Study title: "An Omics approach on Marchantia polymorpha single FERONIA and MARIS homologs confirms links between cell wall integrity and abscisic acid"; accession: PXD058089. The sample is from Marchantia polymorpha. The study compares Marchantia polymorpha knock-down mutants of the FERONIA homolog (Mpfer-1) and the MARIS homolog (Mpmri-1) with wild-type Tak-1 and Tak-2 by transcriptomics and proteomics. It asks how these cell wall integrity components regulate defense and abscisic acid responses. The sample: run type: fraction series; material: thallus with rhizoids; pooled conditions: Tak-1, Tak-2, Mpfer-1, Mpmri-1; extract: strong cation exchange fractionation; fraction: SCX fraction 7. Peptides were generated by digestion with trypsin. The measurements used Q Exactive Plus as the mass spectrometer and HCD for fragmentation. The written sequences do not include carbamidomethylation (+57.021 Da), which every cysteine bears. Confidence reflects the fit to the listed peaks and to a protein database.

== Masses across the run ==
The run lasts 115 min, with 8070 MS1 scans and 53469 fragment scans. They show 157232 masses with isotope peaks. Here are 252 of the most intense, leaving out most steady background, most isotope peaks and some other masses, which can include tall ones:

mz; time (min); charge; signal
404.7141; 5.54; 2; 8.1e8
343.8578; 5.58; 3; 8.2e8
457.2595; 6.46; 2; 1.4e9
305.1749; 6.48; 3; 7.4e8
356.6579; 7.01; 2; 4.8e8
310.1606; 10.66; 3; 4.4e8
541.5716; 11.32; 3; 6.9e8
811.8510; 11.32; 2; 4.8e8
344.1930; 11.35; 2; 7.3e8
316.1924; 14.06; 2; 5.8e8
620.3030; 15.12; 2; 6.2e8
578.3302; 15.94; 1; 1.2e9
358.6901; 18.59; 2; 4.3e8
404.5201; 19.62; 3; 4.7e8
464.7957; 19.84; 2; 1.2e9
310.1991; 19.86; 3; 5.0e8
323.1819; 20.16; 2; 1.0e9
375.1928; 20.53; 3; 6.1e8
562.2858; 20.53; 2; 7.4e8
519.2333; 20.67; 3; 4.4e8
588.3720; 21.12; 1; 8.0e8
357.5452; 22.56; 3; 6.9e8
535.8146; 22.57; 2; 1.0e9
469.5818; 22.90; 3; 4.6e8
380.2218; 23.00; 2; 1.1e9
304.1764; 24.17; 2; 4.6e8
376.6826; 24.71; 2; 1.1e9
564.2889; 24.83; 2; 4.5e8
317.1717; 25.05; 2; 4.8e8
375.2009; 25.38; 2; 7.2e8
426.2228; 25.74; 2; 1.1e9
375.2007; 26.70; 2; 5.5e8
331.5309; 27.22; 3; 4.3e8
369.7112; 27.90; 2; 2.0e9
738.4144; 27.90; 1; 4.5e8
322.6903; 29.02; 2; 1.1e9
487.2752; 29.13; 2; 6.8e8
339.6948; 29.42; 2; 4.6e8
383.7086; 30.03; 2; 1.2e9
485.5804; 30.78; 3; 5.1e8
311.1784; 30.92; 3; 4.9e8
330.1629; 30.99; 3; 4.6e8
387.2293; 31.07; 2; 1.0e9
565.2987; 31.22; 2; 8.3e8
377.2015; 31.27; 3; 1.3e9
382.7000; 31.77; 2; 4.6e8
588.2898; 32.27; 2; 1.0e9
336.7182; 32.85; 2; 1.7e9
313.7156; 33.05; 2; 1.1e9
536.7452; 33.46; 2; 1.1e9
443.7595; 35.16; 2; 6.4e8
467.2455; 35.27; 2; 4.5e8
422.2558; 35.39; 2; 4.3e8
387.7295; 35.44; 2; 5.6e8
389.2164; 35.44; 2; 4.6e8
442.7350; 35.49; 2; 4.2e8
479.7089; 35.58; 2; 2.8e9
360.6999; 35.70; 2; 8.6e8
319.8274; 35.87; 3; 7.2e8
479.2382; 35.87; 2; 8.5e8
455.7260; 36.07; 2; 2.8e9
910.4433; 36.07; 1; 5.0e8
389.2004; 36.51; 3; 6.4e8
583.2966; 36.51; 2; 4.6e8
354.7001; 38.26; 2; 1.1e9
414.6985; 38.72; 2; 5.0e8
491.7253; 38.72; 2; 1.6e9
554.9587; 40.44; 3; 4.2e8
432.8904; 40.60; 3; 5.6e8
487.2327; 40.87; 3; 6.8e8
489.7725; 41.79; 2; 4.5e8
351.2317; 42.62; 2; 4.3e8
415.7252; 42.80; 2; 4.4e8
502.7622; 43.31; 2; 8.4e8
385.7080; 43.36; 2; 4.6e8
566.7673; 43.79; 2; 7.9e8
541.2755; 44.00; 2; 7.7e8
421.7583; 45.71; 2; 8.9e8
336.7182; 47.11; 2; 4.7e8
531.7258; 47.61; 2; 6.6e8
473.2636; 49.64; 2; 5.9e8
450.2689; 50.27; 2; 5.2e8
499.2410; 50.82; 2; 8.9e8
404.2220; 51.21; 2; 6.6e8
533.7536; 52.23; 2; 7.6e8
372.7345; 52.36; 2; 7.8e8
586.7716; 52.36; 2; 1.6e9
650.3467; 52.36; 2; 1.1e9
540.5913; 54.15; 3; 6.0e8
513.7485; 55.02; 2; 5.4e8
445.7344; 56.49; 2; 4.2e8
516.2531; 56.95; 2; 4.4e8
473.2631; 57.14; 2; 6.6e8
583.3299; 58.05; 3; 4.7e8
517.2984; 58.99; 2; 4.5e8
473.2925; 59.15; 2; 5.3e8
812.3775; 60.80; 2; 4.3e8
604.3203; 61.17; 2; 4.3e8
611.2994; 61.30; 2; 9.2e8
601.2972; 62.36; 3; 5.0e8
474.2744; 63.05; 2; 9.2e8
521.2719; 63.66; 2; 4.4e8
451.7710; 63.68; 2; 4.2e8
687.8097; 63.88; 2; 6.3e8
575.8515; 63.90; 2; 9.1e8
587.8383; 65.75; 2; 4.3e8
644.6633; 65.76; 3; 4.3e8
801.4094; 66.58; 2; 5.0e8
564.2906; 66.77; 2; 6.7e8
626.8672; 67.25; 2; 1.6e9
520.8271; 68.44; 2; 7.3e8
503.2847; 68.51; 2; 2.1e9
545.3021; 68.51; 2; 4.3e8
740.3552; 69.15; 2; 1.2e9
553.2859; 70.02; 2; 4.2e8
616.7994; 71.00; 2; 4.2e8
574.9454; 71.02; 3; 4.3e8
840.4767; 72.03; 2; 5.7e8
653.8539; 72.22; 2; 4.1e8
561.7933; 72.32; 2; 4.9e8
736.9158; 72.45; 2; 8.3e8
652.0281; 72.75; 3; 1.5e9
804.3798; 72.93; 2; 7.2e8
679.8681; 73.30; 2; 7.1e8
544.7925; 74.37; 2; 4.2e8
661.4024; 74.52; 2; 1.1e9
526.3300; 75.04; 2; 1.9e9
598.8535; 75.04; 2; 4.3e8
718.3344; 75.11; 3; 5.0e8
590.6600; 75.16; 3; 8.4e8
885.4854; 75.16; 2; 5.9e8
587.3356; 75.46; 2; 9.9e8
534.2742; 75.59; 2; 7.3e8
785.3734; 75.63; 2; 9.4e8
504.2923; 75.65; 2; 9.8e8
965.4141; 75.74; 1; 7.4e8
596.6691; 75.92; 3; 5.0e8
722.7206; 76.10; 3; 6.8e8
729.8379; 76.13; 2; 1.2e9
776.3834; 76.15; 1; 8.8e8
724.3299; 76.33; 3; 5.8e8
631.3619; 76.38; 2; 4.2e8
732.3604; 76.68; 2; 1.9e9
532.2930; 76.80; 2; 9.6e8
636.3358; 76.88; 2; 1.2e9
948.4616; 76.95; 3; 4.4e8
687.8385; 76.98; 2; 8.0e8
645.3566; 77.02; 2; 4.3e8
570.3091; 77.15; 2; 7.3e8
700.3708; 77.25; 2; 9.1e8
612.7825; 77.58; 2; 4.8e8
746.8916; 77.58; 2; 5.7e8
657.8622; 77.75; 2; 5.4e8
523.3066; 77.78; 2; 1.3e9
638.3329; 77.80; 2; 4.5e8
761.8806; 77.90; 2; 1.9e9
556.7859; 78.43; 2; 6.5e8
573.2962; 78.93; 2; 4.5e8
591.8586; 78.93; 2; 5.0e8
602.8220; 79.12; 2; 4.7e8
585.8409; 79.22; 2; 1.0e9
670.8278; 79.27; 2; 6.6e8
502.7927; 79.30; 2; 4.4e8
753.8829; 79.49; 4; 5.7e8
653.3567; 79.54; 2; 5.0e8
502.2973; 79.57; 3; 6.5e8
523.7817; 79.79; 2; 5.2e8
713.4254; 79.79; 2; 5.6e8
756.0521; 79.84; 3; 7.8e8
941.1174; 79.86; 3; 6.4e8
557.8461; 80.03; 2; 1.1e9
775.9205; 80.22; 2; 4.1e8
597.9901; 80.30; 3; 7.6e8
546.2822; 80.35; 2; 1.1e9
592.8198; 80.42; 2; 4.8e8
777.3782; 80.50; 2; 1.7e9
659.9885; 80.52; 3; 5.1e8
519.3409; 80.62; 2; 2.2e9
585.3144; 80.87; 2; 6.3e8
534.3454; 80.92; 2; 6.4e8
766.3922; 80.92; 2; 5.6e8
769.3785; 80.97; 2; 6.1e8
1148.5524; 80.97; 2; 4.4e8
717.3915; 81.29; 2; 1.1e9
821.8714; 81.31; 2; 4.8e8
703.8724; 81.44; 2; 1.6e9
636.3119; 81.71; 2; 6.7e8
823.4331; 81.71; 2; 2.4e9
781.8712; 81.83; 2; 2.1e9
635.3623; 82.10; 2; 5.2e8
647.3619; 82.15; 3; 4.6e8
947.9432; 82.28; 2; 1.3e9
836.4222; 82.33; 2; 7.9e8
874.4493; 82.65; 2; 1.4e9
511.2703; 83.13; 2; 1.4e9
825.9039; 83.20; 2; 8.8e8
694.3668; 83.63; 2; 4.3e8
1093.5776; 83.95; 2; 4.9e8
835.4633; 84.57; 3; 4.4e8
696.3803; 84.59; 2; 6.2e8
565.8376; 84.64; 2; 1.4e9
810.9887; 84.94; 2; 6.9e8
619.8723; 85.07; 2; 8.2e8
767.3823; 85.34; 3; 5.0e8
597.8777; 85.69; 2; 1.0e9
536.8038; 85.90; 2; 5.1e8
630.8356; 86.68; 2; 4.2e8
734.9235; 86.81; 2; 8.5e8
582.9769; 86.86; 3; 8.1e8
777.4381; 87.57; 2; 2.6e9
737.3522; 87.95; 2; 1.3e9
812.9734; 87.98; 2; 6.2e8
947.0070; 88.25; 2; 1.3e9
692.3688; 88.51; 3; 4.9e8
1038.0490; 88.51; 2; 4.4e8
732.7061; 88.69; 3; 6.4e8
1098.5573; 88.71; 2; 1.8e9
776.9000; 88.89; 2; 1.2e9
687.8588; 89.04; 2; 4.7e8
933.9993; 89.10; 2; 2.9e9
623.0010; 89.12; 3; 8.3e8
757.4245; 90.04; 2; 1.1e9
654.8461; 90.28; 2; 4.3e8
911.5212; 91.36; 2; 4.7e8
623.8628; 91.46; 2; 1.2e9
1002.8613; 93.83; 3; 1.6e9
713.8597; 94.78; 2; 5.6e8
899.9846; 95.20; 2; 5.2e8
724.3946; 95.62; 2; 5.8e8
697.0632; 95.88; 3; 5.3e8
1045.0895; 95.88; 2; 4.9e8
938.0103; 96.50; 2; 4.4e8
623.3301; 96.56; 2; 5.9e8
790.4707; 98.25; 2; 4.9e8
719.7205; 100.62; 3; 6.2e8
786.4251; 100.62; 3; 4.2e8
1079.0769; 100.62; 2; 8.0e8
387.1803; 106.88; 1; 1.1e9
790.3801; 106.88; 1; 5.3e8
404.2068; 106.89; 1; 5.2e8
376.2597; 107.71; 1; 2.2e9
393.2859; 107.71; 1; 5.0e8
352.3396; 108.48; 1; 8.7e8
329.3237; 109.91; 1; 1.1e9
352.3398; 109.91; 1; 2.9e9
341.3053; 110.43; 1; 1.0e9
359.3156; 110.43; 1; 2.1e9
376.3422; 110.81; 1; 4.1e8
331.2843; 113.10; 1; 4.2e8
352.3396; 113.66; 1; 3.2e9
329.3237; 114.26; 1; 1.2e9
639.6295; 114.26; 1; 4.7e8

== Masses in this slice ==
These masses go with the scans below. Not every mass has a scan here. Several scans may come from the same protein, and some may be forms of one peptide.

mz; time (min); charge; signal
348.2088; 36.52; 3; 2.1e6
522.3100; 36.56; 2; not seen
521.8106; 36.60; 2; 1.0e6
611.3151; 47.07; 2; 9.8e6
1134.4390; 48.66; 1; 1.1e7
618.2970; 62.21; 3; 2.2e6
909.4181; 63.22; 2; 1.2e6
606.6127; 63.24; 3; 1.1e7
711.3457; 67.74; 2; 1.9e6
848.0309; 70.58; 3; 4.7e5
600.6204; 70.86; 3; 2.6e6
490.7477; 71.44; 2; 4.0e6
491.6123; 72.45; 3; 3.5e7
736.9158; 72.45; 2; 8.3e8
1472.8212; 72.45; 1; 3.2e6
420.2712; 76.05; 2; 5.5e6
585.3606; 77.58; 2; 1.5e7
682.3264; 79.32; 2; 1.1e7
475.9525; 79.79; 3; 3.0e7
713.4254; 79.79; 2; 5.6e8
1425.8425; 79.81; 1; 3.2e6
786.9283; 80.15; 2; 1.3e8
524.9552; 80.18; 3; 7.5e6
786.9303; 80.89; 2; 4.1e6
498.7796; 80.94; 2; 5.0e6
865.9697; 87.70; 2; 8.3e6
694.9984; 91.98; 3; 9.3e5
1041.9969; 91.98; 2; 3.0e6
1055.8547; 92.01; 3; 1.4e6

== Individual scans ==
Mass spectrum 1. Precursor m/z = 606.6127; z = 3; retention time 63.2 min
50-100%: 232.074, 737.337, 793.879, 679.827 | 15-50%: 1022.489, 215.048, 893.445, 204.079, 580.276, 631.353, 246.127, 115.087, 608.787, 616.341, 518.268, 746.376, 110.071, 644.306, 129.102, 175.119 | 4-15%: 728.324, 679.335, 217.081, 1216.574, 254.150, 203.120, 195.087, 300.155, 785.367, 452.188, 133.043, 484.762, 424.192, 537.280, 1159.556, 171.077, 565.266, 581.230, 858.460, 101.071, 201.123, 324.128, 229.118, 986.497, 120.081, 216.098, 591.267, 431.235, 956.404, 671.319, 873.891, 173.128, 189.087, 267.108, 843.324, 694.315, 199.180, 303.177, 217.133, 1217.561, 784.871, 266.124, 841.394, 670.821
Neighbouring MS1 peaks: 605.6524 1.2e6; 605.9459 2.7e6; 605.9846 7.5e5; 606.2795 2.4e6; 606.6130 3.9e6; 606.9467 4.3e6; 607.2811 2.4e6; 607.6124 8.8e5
Likeliest peptide: ACIDAAGHEFDISQQR (prob. 99%)
Protein: Protein VACUOLELESS1 (AXG93_3457s1150, A0A176VZF3)
What each peak is: 175.119 -> y1 | 303.177 -> y2 | 431.235 -> y3 | 518.268 -> y4 | 631.353 -> y5 | 746.376 -> y6 | 893.445 -> y7 | 1022.489 -> y8 | 1159.556 -> y9 | 580.276 -> y9 2+ | 1216.574 -> y10 | 608.787 -> y10 2+ | 644.306 -> y11 2+ | 679.827 -> y12 2+ | 737.337 -> y13 2+ | 793.879 -> y14 2+ | 873.891 -> y15 2+ | 232.074 -> b2 | 670.821 -> y12-H2O 2+ | 784.871 -> y14-H2O 2+ | 785.367 -> y14-NH3 2+ | 204.079 -> a2 | 173.128 -> internal IS-CO | 195.087 -> internal GH | 201.123 -> internal IS | 216.098 -> internal SQ | 229.118 -> internal ID | 266.124 -> internal AGH | 267.108 -> internal HE | 300.155 -> internal IDA | 324.128 -> internal GHE | 101.071 -> Imm-Q | 110.071 -> Imm-H | 120.081 -> Imm-F | 133.043 -> Imm-C(cam) | 671.319 -> y12-H2O 2+ iso1

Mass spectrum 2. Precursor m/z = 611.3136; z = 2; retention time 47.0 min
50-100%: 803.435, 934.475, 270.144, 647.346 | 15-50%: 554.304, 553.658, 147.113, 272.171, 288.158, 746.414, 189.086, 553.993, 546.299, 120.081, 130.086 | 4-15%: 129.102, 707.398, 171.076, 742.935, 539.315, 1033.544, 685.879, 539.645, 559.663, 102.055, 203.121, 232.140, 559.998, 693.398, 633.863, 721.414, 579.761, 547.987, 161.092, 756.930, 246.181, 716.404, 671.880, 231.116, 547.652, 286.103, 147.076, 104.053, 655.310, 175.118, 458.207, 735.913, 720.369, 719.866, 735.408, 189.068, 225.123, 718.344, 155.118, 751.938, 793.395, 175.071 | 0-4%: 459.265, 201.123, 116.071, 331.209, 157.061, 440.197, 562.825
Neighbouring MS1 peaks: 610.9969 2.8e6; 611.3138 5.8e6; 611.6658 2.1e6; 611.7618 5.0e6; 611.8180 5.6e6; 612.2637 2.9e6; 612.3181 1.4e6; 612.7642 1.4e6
Likeliest peptide: STVMGVTSQVGR (prob. 99%)
Protein: FAS1 domain-containing protein (AXG93_4587s1020, A0A176WN94)
What each peak is: 175.118 -> y1 | 232.140 -> y2 | 331.209 -> y3 | 459.265 -> y4 | 546.299 -> y5 | 647.346 -> y6 | 746.414 -> y7 | 803.435 -> y8 | 934.475 -> y9 | 1033.544 -> y10 | 189.086 -> b2 | 288.158 -> b3 | 171.076 -> b2-H2O | 270.144 -> b3-H2O | 458.207 -> b5-H2O | 161.092 -> a2 | 189.068 -> internal MG | 201.123 -> internal TV | 203.121 -> internal VM-CO | 231.116 -> internal VM | 104.053 -> Imm-M

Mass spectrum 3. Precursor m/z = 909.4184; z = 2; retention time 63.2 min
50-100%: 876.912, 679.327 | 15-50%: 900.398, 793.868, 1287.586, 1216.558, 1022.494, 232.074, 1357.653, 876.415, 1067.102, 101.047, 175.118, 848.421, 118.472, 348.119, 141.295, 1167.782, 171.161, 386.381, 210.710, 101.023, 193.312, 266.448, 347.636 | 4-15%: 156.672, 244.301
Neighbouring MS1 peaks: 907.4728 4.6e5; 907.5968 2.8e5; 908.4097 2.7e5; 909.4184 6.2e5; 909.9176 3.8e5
The same neutral mass as scan 1, at another charge and at about the same time. Recurring here: that scan's b2, y1, y8, y10 and y14 2+.
Likeliest peptide: ACIDAAGHEFDISQQR (prob. 90%)
Protein: Protein VACUOLELESS1 (AXG93_3457s1150, A0A176VZF3)
What each peak is: 175.118 -> y1 | 1022.494 -> y8 | 1216.558 -> y10 | 1287.586 -> y11 | 793.868 -> y14 2+ | 232.074 -> b2 | 876.415 -> y7-NH3 | 900.398 -> p-H2O 2+

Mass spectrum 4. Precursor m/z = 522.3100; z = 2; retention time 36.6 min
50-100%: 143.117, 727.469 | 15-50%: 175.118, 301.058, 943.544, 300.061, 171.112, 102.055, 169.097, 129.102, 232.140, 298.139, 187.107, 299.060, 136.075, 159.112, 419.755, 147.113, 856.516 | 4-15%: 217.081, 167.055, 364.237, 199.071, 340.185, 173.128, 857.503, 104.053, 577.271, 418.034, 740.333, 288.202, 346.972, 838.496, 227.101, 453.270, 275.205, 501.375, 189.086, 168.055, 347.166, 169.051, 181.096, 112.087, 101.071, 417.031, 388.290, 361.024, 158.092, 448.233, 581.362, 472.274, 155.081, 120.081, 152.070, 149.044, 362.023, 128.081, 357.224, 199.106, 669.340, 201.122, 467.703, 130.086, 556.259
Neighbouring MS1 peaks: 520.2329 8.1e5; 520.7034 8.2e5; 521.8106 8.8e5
Likeliest peptide: VSEPELLKK with an M+1 precursor (prob. 99%)
Protein: Protein VACUOLELESS1 (AXG93_3457s1150, A0A176VZF3)
What each peak is: 147.113 -> y1 | 275.205 -> y2 | 388.290 -> y3 | 501.375 -> y4 | 727.469 -> y6 | 364.237 -> y6 2+ | 856.516 -> y7 | 943.544 -> y8 | 472.274 -> y8 2+ | 187.107 -> b2 | 129.102 -> y1-H2O | 130.086 -> y1-NH3 | 838.496 -> y7-H2O | 419.755 -> y7-H2O 2+ | 169.097 -> b2-H2O | 298.139 -> b3-H2O | 159.112 -> a2 | 340.185 -> internal PEL | 453.270 -> internal PELL | 581.362 -> internal PELLK | 102.055 -> Imm-E

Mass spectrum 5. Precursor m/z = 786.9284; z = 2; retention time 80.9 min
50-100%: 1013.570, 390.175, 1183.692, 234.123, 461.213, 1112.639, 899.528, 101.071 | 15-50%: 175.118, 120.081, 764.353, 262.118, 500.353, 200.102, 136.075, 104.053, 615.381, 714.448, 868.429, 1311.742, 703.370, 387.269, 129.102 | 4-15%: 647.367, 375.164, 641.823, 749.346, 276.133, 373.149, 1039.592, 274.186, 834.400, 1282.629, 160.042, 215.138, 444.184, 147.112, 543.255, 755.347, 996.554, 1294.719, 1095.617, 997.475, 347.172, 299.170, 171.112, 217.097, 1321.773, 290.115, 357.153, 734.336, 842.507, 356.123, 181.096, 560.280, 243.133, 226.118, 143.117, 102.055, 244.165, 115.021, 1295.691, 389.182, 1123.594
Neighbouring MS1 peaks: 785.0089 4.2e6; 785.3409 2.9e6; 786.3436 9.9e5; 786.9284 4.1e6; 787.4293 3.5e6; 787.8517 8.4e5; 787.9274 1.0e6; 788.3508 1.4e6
Likeliest peptide: NFQAVNGQVDLLVR (prob. 99%)
Protein: FAS1 domain-containing protein (AXG93_4587s1020, A0A176WN94)
What each peak is: 175.118 -> y1 | 274.186 -> y2 | 387.269 -> y3 | 500.353 -> y4 | 615.381 -> y5 | 714.448 -> y6 | 842.507 -> y7 | 899.528 -> y8 | 1013.570 -> y9 | 1112.639 -> y10 | 1311.742 -> y12 | 262.118 -> b2 | 390.175 -> b3 | 461.213 -> b4 | 560.280 -> b5 | 1095.617 -> y10-NH3 | 647.367 -> y12-H2O 2+ | 373.149 -> b3-NH3 | 444.184 -> b4-NH3 | 543.255 -> b5-NH3 | 1282.629 -> b12-NH3 | 234.123 -> a2 | 143.117 -> internal AV-CO | 171.112 -> internal AV | 200.102 -> internal QA | 276.133 -> internal FQ | 299.170 -> internal QAV | 347.172 -> internal FQA | 101.071 -> Imm-Q | 120.081 -> Imm-F

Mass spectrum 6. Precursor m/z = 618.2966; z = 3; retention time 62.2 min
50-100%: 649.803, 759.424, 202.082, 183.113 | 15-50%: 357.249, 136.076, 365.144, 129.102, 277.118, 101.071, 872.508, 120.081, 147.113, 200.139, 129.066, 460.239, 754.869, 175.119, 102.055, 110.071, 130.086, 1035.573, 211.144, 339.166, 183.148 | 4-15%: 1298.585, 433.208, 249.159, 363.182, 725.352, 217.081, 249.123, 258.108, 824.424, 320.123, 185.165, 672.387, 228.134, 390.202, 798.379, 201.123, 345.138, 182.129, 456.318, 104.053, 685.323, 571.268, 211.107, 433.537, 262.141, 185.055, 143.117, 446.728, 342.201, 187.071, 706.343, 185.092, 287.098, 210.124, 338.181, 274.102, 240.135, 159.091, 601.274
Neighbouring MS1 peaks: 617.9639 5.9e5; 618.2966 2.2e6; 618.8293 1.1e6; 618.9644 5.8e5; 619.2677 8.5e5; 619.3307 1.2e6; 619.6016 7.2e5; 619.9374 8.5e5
Likeliest peptide: AGESPLPSDDKAAEFYR (prob. 99%)
Protein: Radical S-adenosyl methionine domain-containing protein 1, mitochondrial (Mp_1g04170, A0AAF6ALC9)
What each peak is: 175.119 -> y1 | 338.181 -> y2 | 685.323 -> y5 | 601.274 -> y10 2+ | 1298.585 -> y11 | 649.803 -> y11 2+ | 706.343 -> y12 2+ | 754.869 -> y13 2+ | 798.379 -> y14 2+ | 129.066 -> b2 | 258.108 -> b3 | 345.138 -> b4 | 101.071 -> a2 | 274.102 -> internal GES | 102.055 -> Imm-E | 120.081 -> Imm-F | 136.076 -> Imm-Y

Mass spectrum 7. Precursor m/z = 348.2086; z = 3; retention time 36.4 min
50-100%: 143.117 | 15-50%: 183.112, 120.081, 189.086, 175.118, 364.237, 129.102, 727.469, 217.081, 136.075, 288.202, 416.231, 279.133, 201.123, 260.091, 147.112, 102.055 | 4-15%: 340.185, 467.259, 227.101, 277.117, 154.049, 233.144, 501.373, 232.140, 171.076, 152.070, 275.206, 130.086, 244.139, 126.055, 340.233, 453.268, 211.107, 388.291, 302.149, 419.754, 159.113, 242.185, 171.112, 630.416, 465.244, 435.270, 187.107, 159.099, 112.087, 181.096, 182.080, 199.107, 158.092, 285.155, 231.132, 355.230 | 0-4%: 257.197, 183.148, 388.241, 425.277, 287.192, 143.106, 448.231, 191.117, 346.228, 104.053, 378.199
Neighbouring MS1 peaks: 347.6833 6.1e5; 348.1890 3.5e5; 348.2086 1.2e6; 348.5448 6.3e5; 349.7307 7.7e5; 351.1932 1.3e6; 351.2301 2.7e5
Likeliest peptide: VSEPELLKK (prob. 98%)
Protein: Protein VACUOLELESS1 (AXG93_3457s1150, A0A176VZF3)
What each peak is: 147.112 -> y1 | 275.206 -> y2 | 388.291 -> y3 | 501.373 -> y4 | 630.416 -> y5 | 727.469 -> y6 | 364.237 -> y6 2+ | 187.107 -> b2 | 129.102 -> y1-H2O | 130.086 -> y1-NH3 | 257.197 -> y2-H2O | 355.230 -> y6-H2O 2+ | 419.754 -> y7-H2O 2+ | 159.113 -> a2 | 102.055 -> Imm-E

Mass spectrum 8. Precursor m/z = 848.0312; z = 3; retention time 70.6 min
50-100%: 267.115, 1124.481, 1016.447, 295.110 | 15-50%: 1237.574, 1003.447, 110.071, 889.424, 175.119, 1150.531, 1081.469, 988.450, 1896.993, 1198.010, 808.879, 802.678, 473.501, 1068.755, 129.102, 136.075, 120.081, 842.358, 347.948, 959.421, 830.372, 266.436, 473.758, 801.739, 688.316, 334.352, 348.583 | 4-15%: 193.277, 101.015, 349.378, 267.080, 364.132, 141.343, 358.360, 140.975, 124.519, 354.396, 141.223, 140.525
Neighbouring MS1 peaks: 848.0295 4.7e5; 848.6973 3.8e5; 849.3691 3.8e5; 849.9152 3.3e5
Likeliest peptide: M(ox)FSEGGGEDELHSFNSSSEGLGPR (prob. 90%)
Protein: Radical S-adenosyl methionine domain-containing protein 1, mitochondrial (Mp_1g04170, A0AAF6ALC9)
What each peak is: 175.119 -> y1 | 889.424 -> y9 | 1150.531 -> y11 | 1237.574 -> y12 | 808.879 -> y15 2+ | 959.421 -> y18 2+ | 1016.447 -> y20 2+ | 1124.481 -> y22 2+ | 1198.010 -> y23 2+ | 295.110 -> b2 | 364.132 -> b3-H2O | 267.115 -> a2 | 842.358 -> p-NH3 3+ | 110.071 -> Imm-H | 120.081 -> Imm-F

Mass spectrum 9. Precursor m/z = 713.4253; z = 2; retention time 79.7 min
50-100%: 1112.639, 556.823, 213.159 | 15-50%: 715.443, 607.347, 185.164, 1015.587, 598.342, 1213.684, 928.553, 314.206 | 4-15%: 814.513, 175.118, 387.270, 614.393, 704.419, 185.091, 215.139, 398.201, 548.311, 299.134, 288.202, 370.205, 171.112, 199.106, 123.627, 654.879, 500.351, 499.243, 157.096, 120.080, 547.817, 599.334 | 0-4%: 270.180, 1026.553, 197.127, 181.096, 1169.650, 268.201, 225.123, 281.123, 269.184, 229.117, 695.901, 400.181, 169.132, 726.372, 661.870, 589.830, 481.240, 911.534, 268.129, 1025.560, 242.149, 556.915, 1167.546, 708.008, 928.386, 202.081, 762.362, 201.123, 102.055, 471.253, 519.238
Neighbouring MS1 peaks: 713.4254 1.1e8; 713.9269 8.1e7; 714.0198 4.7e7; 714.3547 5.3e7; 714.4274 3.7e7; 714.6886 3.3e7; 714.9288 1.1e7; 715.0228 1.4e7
Likeliest peptide: VLTPSNVTNIVIR (prob. 99%)
Protein: FAS1 domain-containing protein (AXG93_4587s1020, A0A176WN94)
What each peak is: 175.118 -> y1 | 288.202 -> y2 | 387.270 -> y3 | 500.351 -> y4 | 614.393 -> y5 | 715.443 -> y6 | 814.513 -> y7 | 928.553 -> y8 | 1015.587 -> y9 | 1112.639 -> y10 | 556.823 -> y10 2+ | 1213.684 -> y11 | 607.347 -> y11 2+ | 213.159 -> b2 | 314.206 -> b3 | 911.534 -> y8-NH3 | 547.817 -> y10-H2O 2+ | 548.311 -> y10-NH3 2+ | 598.342 -> y11-H2O 2+ | 654.879 -> y12-H2O 2+ | 185.164 -> a2 | 704.419 -> p-H2O 2+ | 157.096 -> internal PS-CO | 171.112 -> internal TP-CO | 181.096 -> internal TP-H2O | 185.091 -> internal PS | 197.127 -> internal LT-H2O | 199.106 -> internal TP | 201.123 -> internal VT | 202.081 -> internal SN | 215.139 -> internal LT | 281.123 -> internal PSN-H2O | 299.134 -> internal PSN | 398.201 -> internal PSNV | 400.181 -> internal TPSN

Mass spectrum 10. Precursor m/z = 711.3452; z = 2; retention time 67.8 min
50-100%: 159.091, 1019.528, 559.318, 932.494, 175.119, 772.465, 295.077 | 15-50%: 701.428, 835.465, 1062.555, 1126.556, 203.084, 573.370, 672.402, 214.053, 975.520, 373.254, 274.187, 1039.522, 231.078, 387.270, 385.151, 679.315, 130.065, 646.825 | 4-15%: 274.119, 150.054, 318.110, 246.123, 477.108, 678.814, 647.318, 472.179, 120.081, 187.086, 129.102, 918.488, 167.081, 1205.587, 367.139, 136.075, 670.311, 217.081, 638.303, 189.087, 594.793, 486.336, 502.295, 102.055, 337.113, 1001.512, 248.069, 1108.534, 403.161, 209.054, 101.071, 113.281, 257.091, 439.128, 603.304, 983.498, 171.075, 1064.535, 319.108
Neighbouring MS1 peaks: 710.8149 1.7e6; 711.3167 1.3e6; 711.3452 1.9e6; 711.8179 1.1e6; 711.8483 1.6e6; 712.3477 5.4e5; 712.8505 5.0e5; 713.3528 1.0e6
Likeliest peptide: ESWSCAQSIVVR (prob. 99%)
Protein: Protein VACUOLELESS1 (AXG93_3457s1150, A0A176VZF3)
What each peak is: 175.119 -> y1 | 274.187 -> y2 | 373.254 -> y3 | 486.336 -> y4 | 573.370 -> y5 | 701.428 -> y6 | 772.465 -> y7 | 932.494 -> y8 | 1019.528 -> y9 | 603.304 -> y10 2+ | 646.825 -> y11 2+ | 217.081 -> b2 | 403.161 -> b3 | 1001.512 -> y9-H2O | 594.793 -> y10-NH3 2+ | 638.303 -> y11-NH3 2+ | 385.151 -> b3-H2O | 472.179 -> b4-H2O | 102.055 -> a1 | 189.087 -> a2 | 246.123 -> internal SW-CO | 248.069 -> internal SC | 274.119 -> internal SW | 319.108 -> internal SCA | 101.071 -> Imm-Q | 159.091 -> Imm-W

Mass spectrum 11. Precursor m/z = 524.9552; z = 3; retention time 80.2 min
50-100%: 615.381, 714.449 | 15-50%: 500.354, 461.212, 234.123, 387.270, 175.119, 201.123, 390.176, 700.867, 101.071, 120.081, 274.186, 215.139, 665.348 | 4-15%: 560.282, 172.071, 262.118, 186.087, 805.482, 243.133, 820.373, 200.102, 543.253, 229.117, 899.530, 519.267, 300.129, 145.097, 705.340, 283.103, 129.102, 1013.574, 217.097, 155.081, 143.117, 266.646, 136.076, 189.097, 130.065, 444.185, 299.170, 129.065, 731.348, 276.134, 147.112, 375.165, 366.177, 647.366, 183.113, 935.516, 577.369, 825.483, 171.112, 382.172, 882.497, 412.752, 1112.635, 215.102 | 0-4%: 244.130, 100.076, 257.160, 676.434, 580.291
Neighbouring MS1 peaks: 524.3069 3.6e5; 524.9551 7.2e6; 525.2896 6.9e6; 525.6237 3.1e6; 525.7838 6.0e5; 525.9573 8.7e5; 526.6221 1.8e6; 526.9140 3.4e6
The same neutral mass as scan 5, in a different charge state. The peaks in common include scan 5's y2, y3, y4, y5, y6, y8, y9 and y10.
Likeliest peptide: NFQAVNGQVDLLVR (prob. 99%)
Protein: FAS1 domain-containing protein (AXG93_4587s1020, A0A176WN94)
What each peak is: 175.119 -> y1 | 274.186 -> y2 | 387.270 -> y3 | 500.354 -> y4 | 615.381 -> y5 | 714.449 -> y6 | 899.530 -> y8 | 1013.574 -> y9 | 1112.635 -> y10 | 262.118 -> b2 | 390.176 -> b3 | 461.212 -> b4 | 560.282 -> b5 | 731.348 -> b7 | 257.160 -> y2-NH3 | 825.483 -> y7-NH3 | 412.752 -> y7-H2O 2+ | 882.497 -> y8-NH3 | 647.366 -> y12-H2O 2+ | 444.185 -> b4-NH3 | 543.253 -> b5-NH3 | 234.123 -> a2 | 143.117 -> internal AV-CO | 171.112 -> internal AV | 172.071 -> internal NG | 186.087 -> internal GQ | 200.102 -> internal QA | 201.123 -> internal DL-CO | 215.102 -> internal VD | 229.117 -> internal DL | 276.134 -> internal FQ | 299.170 -> internal QAV | 300.129 -> internal NGQ | 101.071 -> Imm-Q | 120.081 -> Imm-F

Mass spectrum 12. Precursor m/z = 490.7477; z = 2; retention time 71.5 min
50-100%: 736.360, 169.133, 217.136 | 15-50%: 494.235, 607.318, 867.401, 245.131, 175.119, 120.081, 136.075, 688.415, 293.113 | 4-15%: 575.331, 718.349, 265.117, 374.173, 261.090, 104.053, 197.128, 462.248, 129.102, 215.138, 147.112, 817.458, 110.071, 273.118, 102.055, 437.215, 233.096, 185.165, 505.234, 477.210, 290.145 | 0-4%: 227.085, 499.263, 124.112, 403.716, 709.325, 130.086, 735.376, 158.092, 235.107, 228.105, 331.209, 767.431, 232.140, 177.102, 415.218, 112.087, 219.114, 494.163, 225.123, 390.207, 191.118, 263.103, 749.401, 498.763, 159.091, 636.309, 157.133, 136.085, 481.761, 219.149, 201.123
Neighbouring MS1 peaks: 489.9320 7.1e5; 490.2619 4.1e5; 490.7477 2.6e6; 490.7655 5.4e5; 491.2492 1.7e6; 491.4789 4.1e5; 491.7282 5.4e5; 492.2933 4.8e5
Likeliest peptide: LMELGFDR (prob. 99%)
Protein: DNA damage-inducible protein 1 (MARPO_0030s0110, A0A2R6X8F1)
What each peak is: 175.119 -> y1 | 290.145 -> y2 | 437.215 -> y3 | 494.235 -> y4 | 607.318 -> y5 | 736.360 -> y6 | 867.401 -> y7 | 245.131 -> b2 | 374.173 -> b3 | 158.092 -> y1-NH3 | 273.118 -> y2-NH3 | 477.210 -> y4-NH3 | 718.349 -> y6-H2O | 217.136 -> a2 | 233.096 -> internal ME-CO | 235.107 -> internal FD-CO | 261.090 -> internal ME | 263.103 -> internal FD | 102.055 -> Imm-E | 104.053 -> Imm-M | 112.087 -> Imm-R-NH3 | 120.081 -> Imm-F

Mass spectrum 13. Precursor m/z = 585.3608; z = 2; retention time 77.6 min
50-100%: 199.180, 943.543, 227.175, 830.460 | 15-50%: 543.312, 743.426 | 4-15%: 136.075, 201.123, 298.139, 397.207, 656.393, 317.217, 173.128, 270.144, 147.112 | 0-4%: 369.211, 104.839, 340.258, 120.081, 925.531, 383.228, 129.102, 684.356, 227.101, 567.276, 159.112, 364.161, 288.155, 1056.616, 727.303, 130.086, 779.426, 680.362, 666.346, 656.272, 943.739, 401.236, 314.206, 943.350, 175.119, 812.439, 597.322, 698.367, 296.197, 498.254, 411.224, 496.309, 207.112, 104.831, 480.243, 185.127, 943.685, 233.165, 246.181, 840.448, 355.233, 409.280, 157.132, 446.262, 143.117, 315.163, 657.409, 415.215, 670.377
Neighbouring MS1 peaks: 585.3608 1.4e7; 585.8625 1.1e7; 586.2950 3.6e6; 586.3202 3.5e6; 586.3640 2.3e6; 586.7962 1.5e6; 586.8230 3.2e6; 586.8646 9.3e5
Likeliest peptide: LIISSLPEAVK (prob. 99%)
Protein: Protein VACUOLELESS1 (AXG93_3457s1150, A0A176VZF3)
What each peak is: 147.112 -> y1 | 246.181 -> y2 | 317.217 -> y3 | 446.262 -> y4 | 543.312 -> y5 | 656.393 -> y6 | 743.426 -> y7 | 830.460 -> y8 | 943.543 -> y9 | 1056.616 -> y10 | 227.175 -> b2 | 340.258 -> b3 | 129.102 -> y1-H2O | 130.086 -> y1-NH3 | 925.531 -> y9-H2O | 409.280 -> b4-H2O | 496.309 -> b5-H2O | 199.180 -> a2 | 173.128 -> internal IS-CO | 201.123 -> internal IS | 227.101 -> internal PE | 270.144 -> internal ISS-H2O | 288.155 -> internal ISS | 296.197 -> internal IIS-H2O | 298.139 -> internal PEA | 314.206 -> internal IIS | 397.207 -> internal PEAV | 401.236 -> internal IISS | 411.224 -> internal LPEA

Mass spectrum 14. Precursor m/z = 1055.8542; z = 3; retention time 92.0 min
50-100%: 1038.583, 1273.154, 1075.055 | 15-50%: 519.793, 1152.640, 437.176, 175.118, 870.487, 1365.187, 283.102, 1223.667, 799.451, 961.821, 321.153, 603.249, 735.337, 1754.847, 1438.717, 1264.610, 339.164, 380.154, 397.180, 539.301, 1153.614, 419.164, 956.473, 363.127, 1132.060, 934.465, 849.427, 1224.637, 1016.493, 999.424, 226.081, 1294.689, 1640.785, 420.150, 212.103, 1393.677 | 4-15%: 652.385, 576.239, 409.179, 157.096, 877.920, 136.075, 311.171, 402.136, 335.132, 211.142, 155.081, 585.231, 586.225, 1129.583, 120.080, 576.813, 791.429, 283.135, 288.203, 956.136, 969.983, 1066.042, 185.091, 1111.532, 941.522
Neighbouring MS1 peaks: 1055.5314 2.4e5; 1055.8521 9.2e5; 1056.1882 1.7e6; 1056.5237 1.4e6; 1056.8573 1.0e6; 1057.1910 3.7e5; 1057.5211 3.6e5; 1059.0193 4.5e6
Likeliest peptide: (pyro)-QNGPGPSPNANPLALNSDGSAANPAAFLNHLR (prob. 99%)
Protein: DNA damage-inducible protein 1 (MARPO_0030s0110, A0A2R6X8F1)
What each peak is: 175.118 -> y1 | 288.203 -> y2 | 539.301 -> y4 | 652.385 -> y5 | 799.451 -> y6 | 870.487 -> y7 | 941.522 -> y8 | 1038.583 -> y9 | 519.793 -> y9 2+ | 1152.640 -> y10 | 576.813 -> y10 2+ | 1223.667 -> y11 | 1294.689 -> y12 | 1640.785 -> y16 | 1754.847 -> y17 | 877.920 -> y17 2+ | 934.465 -> y18 2+ | 969.983 -> y19 2+ | 1075.055 -> y21 2+ | 1132.060 -> y22 2+ | 1224.637 -> y24 2+ | 1273.154 -> y25 2+ | 1365.187 -> y27 2+ | 1393.677 -> y28 2+ | 961.821 -> y29 3+ | 226.081 -> b2 | 283.102 -> b3 | 380.154 -> b4 | 437.176 -> b5 | 1066.042 -> y21-H2O 2+ | 1264.610 -> y25-NH3 2+ | 363.127 -> b4-NH3 | 419.164 -> b5-H2O | 420.150 -> b5-NH3 | 603.249 -> b7-H2O | 999.424 -> b11-H2O | 409.179 -> a5 | 155.081 -> internal GP | 157.096 -> internal PS-CO | 185.091 -> internal PS | 211.142 -> internal PL | 212.103 -> internal PN | 339.164 -> internal PGPS | 397.180 -> internal PNAN | 120.080 -> Imm-F

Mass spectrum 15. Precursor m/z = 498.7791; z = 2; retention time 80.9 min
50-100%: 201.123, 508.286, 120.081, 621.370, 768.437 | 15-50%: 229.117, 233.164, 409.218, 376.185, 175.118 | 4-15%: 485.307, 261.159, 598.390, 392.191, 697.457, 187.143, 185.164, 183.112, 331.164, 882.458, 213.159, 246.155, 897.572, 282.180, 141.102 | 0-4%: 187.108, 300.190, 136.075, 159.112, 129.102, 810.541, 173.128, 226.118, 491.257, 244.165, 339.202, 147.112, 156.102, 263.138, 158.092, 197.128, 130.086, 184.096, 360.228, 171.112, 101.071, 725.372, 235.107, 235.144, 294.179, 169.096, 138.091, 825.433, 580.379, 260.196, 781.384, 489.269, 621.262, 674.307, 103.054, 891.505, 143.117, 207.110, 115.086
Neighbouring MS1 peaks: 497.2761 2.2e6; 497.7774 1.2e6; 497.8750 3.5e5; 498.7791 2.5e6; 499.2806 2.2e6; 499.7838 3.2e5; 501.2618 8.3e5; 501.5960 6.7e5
Likeliest peptide: DLFIVYAR (prob. 99%)
Protein: Protein VACUOLELESS1 (AXG93_3457s1150, A0A176VZF3)
What each peak is: 175.118 -> y1 | 246.155 -> y2 | 409.218 -> y3 | 508.286 -> y4 | 621.370 -> y5 | 768.437 -> y6 | 229.117 -> b2 | 376.185 -> b3 | 489.269 -> b4 | 158.092 -> y1-NH3 | 392.191 -> y3-NH3 | 491.257 -> y4-NH3 | 201.123 -> a2 | 185.164 -> internal IV-CO | 207.110 -> internal YA-CO | 213.159 -> internal IV | 233.164 -> internal LF-CO | 235.107 -> internal YA | 235.144 -> internal VY-CO | 261.159 -> internal LF | 263.138 -> internal VY | 360.228 -> internal FIV | 120.081 -> Imm-F | 136.075 -> Imm-Y

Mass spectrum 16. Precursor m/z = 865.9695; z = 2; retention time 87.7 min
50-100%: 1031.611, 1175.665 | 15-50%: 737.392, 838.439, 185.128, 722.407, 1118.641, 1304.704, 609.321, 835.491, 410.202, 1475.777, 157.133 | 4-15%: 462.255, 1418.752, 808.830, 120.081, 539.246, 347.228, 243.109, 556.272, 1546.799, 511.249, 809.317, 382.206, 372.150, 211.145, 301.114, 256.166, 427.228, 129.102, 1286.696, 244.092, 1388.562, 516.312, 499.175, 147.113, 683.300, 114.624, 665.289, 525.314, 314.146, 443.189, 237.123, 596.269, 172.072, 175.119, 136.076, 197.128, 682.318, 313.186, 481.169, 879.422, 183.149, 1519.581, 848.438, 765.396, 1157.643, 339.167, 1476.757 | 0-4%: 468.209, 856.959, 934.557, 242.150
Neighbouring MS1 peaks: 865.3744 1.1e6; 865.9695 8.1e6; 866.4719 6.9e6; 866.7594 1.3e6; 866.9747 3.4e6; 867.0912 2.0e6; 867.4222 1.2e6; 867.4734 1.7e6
Likeliest peptide: LAAGNEGSPVILFDSLK (prob. 99%)
Protein: Uncharacterized protein (AXG93_1712s1590, A0A176VYV2)
What each peak is: 147.113 -> y1 | 347.228 -> y3 | 462.255 -> y4 | 609.321 -> y5 | 722.407 -> y6 | 835.491 -> y7 | 934.557 -> y8 | 1031.611 -> y9 | 516.312 -> y9 2+ | 1118.641 -> y10 | 1175.665 -> y11 | 1304.704 -> y12 | 1418.752 -> y13 | 1475.777 -> y14 | 1546.799 -> y15 | 185.128 -> b2 | 256.166 -> b3 | 313.186 -> b4 | 427.228 -> b5 | 556.272 -> b6 | 129.102 -> y1-H2O | 1157.643 -> y11-H2O | 1286.696 -> y12-H2O | 765.396 -> y15-NH3 2+ | 410.202 -> b5-NH3 | 539.246 -> b6-NH3 | 596.269 -> b7-NH3 | 682.318 -> b8-H2O | 683.300 -> b8-NH3 | 879.422 -> b10-NH3 | 157.133 -> a2 | 856.959 -> p-H2O 2+ | 172.072 -> internal GN | 197.128 -> internal PV | 243.109 -> internal AGN | 244.092 -> internal NE | 301.114 -> internal GNE | 314.146 -> internal AAGN | 372.150 -> internal AGNE | 120.081 -> Imm-F

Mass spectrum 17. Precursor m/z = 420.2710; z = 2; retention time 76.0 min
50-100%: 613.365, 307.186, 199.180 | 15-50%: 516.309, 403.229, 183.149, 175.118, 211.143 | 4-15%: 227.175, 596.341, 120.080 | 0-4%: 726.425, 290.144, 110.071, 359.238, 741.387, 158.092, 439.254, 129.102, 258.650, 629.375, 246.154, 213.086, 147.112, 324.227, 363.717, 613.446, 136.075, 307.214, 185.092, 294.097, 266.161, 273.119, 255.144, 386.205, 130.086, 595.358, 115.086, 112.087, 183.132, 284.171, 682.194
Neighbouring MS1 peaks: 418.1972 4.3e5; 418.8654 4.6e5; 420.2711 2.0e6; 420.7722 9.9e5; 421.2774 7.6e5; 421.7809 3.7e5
Likeliest peptide: ILPLLDR (prob. 65%); or LIPLLDR (prob. 30%)
The sequence fits with Ile and with Leu.
Protein: Uncharacterized protein (AXG93_1712s1590, A0A176VYV2)
What each peak is (first sequence): 175.118 -> y1 | 290.144 -> y2 | 403.229 -> y3 | 516.309 -> y4 | 613.365 -> y5 | 307.186 -> y5 2+ | 227.175 -> b2 | 324.227 -> b3 | 158.092 -> y1-NH3 | 273.119 -> y2-NH3 | 386.205 -> y3-NH3 | 595.358 -> y5-H2O | 596.341 -> y5-NH3 | 199.180 -> a2 | 183.149 -> internal LP-CO | 211.143 -> internal LP | 439.254 -> internal PLLD | 112.087 -> Imm-R-NH3

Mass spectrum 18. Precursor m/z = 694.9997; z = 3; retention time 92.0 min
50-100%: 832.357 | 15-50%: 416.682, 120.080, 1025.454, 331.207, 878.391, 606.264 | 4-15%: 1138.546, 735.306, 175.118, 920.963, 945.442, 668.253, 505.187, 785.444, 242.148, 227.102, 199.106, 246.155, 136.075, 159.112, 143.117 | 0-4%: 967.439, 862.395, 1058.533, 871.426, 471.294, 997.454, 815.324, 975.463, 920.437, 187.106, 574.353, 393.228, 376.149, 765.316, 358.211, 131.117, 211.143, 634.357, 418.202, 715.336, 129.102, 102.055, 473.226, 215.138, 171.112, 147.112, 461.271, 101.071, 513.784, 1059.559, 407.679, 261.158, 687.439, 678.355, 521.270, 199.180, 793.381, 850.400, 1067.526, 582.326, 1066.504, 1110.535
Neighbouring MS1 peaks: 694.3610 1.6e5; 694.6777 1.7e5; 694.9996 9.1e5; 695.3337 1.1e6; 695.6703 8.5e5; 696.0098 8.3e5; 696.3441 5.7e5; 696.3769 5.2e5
Likeliest peptide: YPYDEPLFLIPECDGVR (prob. 99%)
Protein: Protein VACUOLELESS1 (AXG93_3457s1150, A0A176VZF3)
What each peak is: 175.118 -> y1 | 331.207 -> y3 | 606.264 -> y5 | 735.306 -> y6 | 832.357 -> y7 | 416.682 -> y7 2+ | 945.442 -> y8 | 473.226 -> y8 2+ | 1058.533 -> y9 | 668.253 -> b5 | 878.391 -> b7 | 1025.454 -> b8 | 1138.546 -> b9 | 815.324 -> y7-NH3 | 407.679 -> y7-H2O 2+ | 850.400 -> a7 | 199.106 -> internal EP-CO | 211.143 -> internal PL | 227.102 -> internal EP | 261.158 -> internal LF | 358.211 -> internal PLF | 376.149 -> internal PYD | 471.294 -> internal PLFL | 505.187 -> internal PYDE | 102.055 -> Imm-E | 120.080 -> Imm-F | 136.075 -> Imm-Y

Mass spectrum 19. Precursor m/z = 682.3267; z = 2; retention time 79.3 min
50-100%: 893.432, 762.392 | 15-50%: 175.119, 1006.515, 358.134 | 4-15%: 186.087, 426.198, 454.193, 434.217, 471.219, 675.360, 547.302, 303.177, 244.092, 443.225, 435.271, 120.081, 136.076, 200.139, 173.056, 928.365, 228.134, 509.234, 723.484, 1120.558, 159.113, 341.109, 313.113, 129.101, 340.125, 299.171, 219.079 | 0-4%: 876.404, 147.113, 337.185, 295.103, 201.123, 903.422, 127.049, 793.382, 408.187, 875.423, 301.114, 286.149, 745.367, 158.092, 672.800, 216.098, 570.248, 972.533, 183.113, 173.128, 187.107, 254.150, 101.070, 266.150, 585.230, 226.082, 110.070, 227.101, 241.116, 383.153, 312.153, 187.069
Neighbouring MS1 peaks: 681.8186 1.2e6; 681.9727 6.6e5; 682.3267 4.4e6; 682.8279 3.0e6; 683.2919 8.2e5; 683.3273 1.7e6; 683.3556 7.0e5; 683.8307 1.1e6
Likeliest peptide: GDANIMSQLMQR (prob. 99%)
Protein: DNA damage-inducible protein 1 (MARPO_0030s0110, A0A2R6X8F1)
What each peak is: 175.119 -> y1 | 303.177 -> y2 | 434.217 -> y3 | 547.302 -> y4 | 675.360 -> y5 | 762.392 -> y6 | 893.432 -> y7 | 1006.515 -> y8 | 1120.558 -> y9 | 173.056 -> b2 | 244.092 -> b3 | 358.134 -> b4 | 471.219 -> b5 | 158.092 -> y1-NH3 | 286.149 -> y2-NH3 | 745.367 -> y6-NH3 | 875.423 -> y7-H2O | 876.404 -> y7-NH3 | 226.082 -> b3-H2O | 340.125 -> b4-H2O | 341.109 -> b4-NH3 | 454.193 -> b5-NH3 | 585.230 -> b6-NH3 | 216.098 -> a3 | 443.225 -> a5 | 186.087 -> internal AN | 187.069 -> internal DA | 200.139 -> internal NI-CO | 219.079 -> internal MS | 228.134 -> internal NI | 299.171 -> internal ANI | 301.114 -> internal DAN | 101.070 -> Imm-Q

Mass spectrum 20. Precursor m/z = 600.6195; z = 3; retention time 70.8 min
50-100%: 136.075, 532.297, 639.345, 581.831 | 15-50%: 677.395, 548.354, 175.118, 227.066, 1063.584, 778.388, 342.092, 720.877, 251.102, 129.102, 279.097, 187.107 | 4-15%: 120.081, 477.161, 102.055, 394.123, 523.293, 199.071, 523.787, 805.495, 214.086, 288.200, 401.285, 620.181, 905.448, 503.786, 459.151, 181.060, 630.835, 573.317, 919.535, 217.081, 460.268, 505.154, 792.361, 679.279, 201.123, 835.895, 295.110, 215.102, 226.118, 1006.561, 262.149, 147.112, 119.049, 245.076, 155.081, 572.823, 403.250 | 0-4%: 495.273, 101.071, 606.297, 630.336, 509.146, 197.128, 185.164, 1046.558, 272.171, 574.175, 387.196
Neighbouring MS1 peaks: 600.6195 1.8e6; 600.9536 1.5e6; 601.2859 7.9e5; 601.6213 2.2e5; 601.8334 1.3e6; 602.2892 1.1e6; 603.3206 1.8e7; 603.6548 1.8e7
Likeliest peptide: EDDYDVGSNKEFLLR (prob. 99%)
Protein: Uncharacterized protein (AXG93_1712s1590, A0A176VYV2)
What each peak is: 175.118 -> y1 | 288.200 -> y2 | 401.285 -> y3 | 548.354 -> y4 | 677.395 -> y5 | 805.495 -> y6 | 403.250 -> y6 2+ | 919.535 -> y7 | 460.268 -> y7 2+ | 1006.561 -> y8 | 503.786 -> y8 2+ | 1063.584 -> y9 | 532.297 -> y9 2+ | 581.831 -> y10 2+ | 639.345 -> y11 2+ | 720.877 -> y12 2+ | 778.388 -> y13 2+ | 835.895 -> y14 2+ | 245.076 -> b2 | 495.273 -> y8-NH3 2+ | 1046.558 -> y9-NH3 | 523.293 -> y9-H2O 2+ | 523.787 -> y9-NH3 2+ | 572.823 -> y10-H2O 2+ | 573.317 -> y10-NH3 2+ | 630.336 -> y11-H2O 2+ | 630.835 -> y11-NH3 2+ | 227.066 -> b2-H2O | 342.092 -> b3-H2O | 505.154 -> b4-H2O | 620.181 -> b5-H2O | 102.055 -> a1 | 217.081 -> a2 | 187.107 -> internal DV-CO | 215.102 -> internal DV | 251.102 -> internal DY-CO | 279.097 -> internal DY | 387.196 -> internal GSNK | 394.123 -> internal DDY | 120.081 -> Imm-F | 136.075 -> Imm-Y

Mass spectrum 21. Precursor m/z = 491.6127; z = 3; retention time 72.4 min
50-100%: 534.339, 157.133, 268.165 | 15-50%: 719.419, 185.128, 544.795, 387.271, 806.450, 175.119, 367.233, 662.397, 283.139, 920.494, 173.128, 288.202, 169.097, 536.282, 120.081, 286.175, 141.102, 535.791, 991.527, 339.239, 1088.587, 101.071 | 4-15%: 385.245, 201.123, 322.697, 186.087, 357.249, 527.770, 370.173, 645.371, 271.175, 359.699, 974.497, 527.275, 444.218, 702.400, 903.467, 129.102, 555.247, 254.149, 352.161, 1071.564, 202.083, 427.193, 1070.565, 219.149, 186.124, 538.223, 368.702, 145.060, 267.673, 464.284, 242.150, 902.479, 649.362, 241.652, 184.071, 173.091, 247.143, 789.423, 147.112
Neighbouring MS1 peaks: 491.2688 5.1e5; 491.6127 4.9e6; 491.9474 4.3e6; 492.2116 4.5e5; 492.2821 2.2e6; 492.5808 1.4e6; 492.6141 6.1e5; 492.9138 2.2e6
Likeliest peptide: LATVPANSGQFVIR (prob. 99%)
Protein: FAS1 domain-containing protein (AXG93_4587s1020, A0A176WN94)
What each peak is: 175.119 -> y1 | 288.202 -> y2 | 387.271 -> y3 | 534.339 -> y4 | 267.673 -> y4 2+ | 662.397 -> y5 | 719.419 -> y6 | 806.450 -> y7 | 920.494 -> y8 | 991.527 -> y9 | 1088.587 -> y10 | 544.795 -> y10 2+ | 185.128 -> b2 | 286.175 -> b3 | 385.245 -> b4 | 271.175 -> y2-NH3 | 645.371 -> y5-NH3 | 789.423 -> y7-NH3 | 902.479 -> y8-H2O | 903.467 -> y8-NH3 | 974.497 -> y9-NH3 | 1070.565 -> y10-H2O | 1071.564 -> y10-NH3 | 535.791 -> y10-H2O 2+ | 536.282 -> y10-NH3 2+ | 268.165 -> b3-H2O | 367.233 -> b4-H2O | 464.284 -> b5-H2O | 649.362 -> b7-H2O | 157.133 -> a2 | 357.249 -> a4 | 141.102 -> internal PA-CO | 145.060 -> internal SG | 169.097 -> internal PA | 173.091 -> internal AT | 173.128 -> internal TV-CO | 184.071 -> internal NS-H2O | 186.087 -> internal AN | 201.123 -> internal TV | 202.083 -> internal NS | 219.149 -> internal FV-CO | 247.143 -> internal FV | 283.139 -> internal PAN | 370.173 -> internal PANS | 427.193 -> internal PANSG | 555.247 -> internal PANSGQ | 101.071 -> Imm-Q | 120.081 -> Imm-F

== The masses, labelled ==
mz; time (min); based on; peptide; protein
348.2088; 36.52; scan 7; VSEPELLKK; Protein VACUOLELESS1 (A0A176VZF3)
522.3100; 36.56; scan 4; VSEPELLKK with an M+1 precursor; Protein VACUOLELESS1 (A0A176VZF3)
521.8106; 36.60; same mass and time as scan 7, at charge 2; VSEPELLKK; Protein VACUOLELESS1 (A0A176VZF3)
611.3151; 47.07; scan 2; STVMGVTSQVGR; FAS1 domain-containing protein (A0A176WN94)
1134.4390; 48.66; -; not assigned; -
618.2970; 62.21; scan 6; AGESPLPSDDKAAEFYR; Radical S-adenosyl methionine domain-containing protein 1, mitochondrial (A0AAF6ALC9)
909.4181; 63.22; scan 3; ACIDAAGHEFDISQQR; Protein VACUOLELESS1 (A0A176VZF3)
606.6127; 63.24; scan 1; ACIDAAGHEFDISQQR; Protein VACUOLELESS1 (A0A176VZF3)
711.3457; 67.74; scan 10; ESWSCAQSIVVR; Protein VACUOLELESS1 (A0A176VZF3)
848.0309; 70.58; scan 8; M(ox)FSEGGGEDELHSFNSSSEGLGPR; Radical S-adenosyl methionine domain-containing protein 1, mitochondrial (A0AAF6ALC9)
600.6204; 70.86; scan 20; EDDYDVGSNKEFLLR; Uncharacterized protein (A0A176VYV2)
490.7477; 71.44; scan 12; LMELGFDR; DNA damage-inducible protein 1 (A0A2R6X8F1)
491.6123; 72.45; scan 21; LATVPANSGQFVIR; FAS1 domain-containing protein (A0A176WN94)
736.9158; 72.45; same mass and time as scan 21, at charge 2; LATVPANSGQFVIR; FAS1 domain-containing protein (A0A176WN94)
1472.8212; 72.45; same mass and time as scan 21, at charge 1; LATVPANSGQFVIR; FAS1 domain-containing protein (A0A176WN94)
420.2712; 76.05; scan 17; ILPLLDR (I or L uncertain); Uncharacterized protein (A0A176VYV2)
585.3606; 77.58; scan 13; LIISSLPEAVK; Protein VACUOLELESS1 (A0A176VZF3)
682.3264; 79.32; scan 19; GDANIMSQLMQR; DNA damage-inducible protein 1 (A0A2R6X8F1)
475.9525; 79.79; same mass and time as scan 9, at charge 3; VLTPSNVTNIVIR; FAS1 domain-containing protein (A0A176WN94)
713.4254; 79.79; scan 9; VLTPSNVTNIVIR; FAS1 domain-containing protein (A0A176WN94)
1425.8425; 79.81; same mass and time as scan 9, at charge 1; VLTPSNVTNIVIR; FAS1 domain-containing protein (A0A176WN94)
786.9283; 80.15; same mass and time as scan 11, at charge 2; NFQAVNGQVDLLVR; FAS1 domain-containing protein (A0A176WN94)
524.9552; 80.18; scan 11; NFQAVNGQVDLLVR; FAS1 domain-containing protein (A0A176WN94)
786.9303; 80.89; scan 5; NFQAVNGQVDLLVR; FAS1 domain-containing protein (A0A176WN94)
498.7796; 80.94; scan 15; DLFIVYAR; Protein VACUOLELESS1 (A0A176VZF3)
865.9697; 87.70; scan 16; LAAGNEGSPVILFDSLK; Uncharacterized protein (A0A176VYV2)
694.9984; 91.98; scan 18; YPYDEPLFLIPECDGVR; Protein VACUOLELESS1 (A0A176VZF3)
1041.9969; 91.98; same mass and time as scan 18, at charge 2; YPYDEPLFLIPECDGVR; Protein VACUOLELESS1 (A0A176VZF3)
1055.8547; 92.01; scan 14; (pyro)-QNGPGPSPNANPLALNSDGSAANPAAFLNHLR; DNA damage-inducible protein 1 (A0A2R6X8F1)

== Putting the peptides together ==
- Scans 1, 3, 4, 7, 10, 13, 15 and 18: 6 peptides of Protein VACUOLELESS1 (AXG93_3457s1150, A0A176VZF3). These scans cover residues 421-437, 489-515, 719-735 and 753-764 of its 1006 residues.
- Scans 2, 5, 9, 11 and 21: 4 peptides of FAS1 domain-containing protein (AXG93_4587s1020, A0A176WN94). These scans cover residues 60-112 of its 153 residues.
- Scans 6 and 8: 2 peptides of Radical S-adenosyl methionine domain-containing protein 1, mitochondrial (Mp_1g04170, A0AAF6ALC9). These scans cover residues 330-346 and 501-524 of its 585 residues.
- Scans 12, 14 and 19: 3 peptides of DNA damage-inducible protein 1 (MARPO_0030s0110, A0A2R6X8F1). These scans cover residues 77-120 and 395-402 of its 426 residues.
- Scans 16, 17 and 20: 3 peptides of Uncharacterized protein (AXG93_1712s1590, A0A176VYV2). These scans cover residues 49-63, 266-272 and 389-405 of its 500 residues.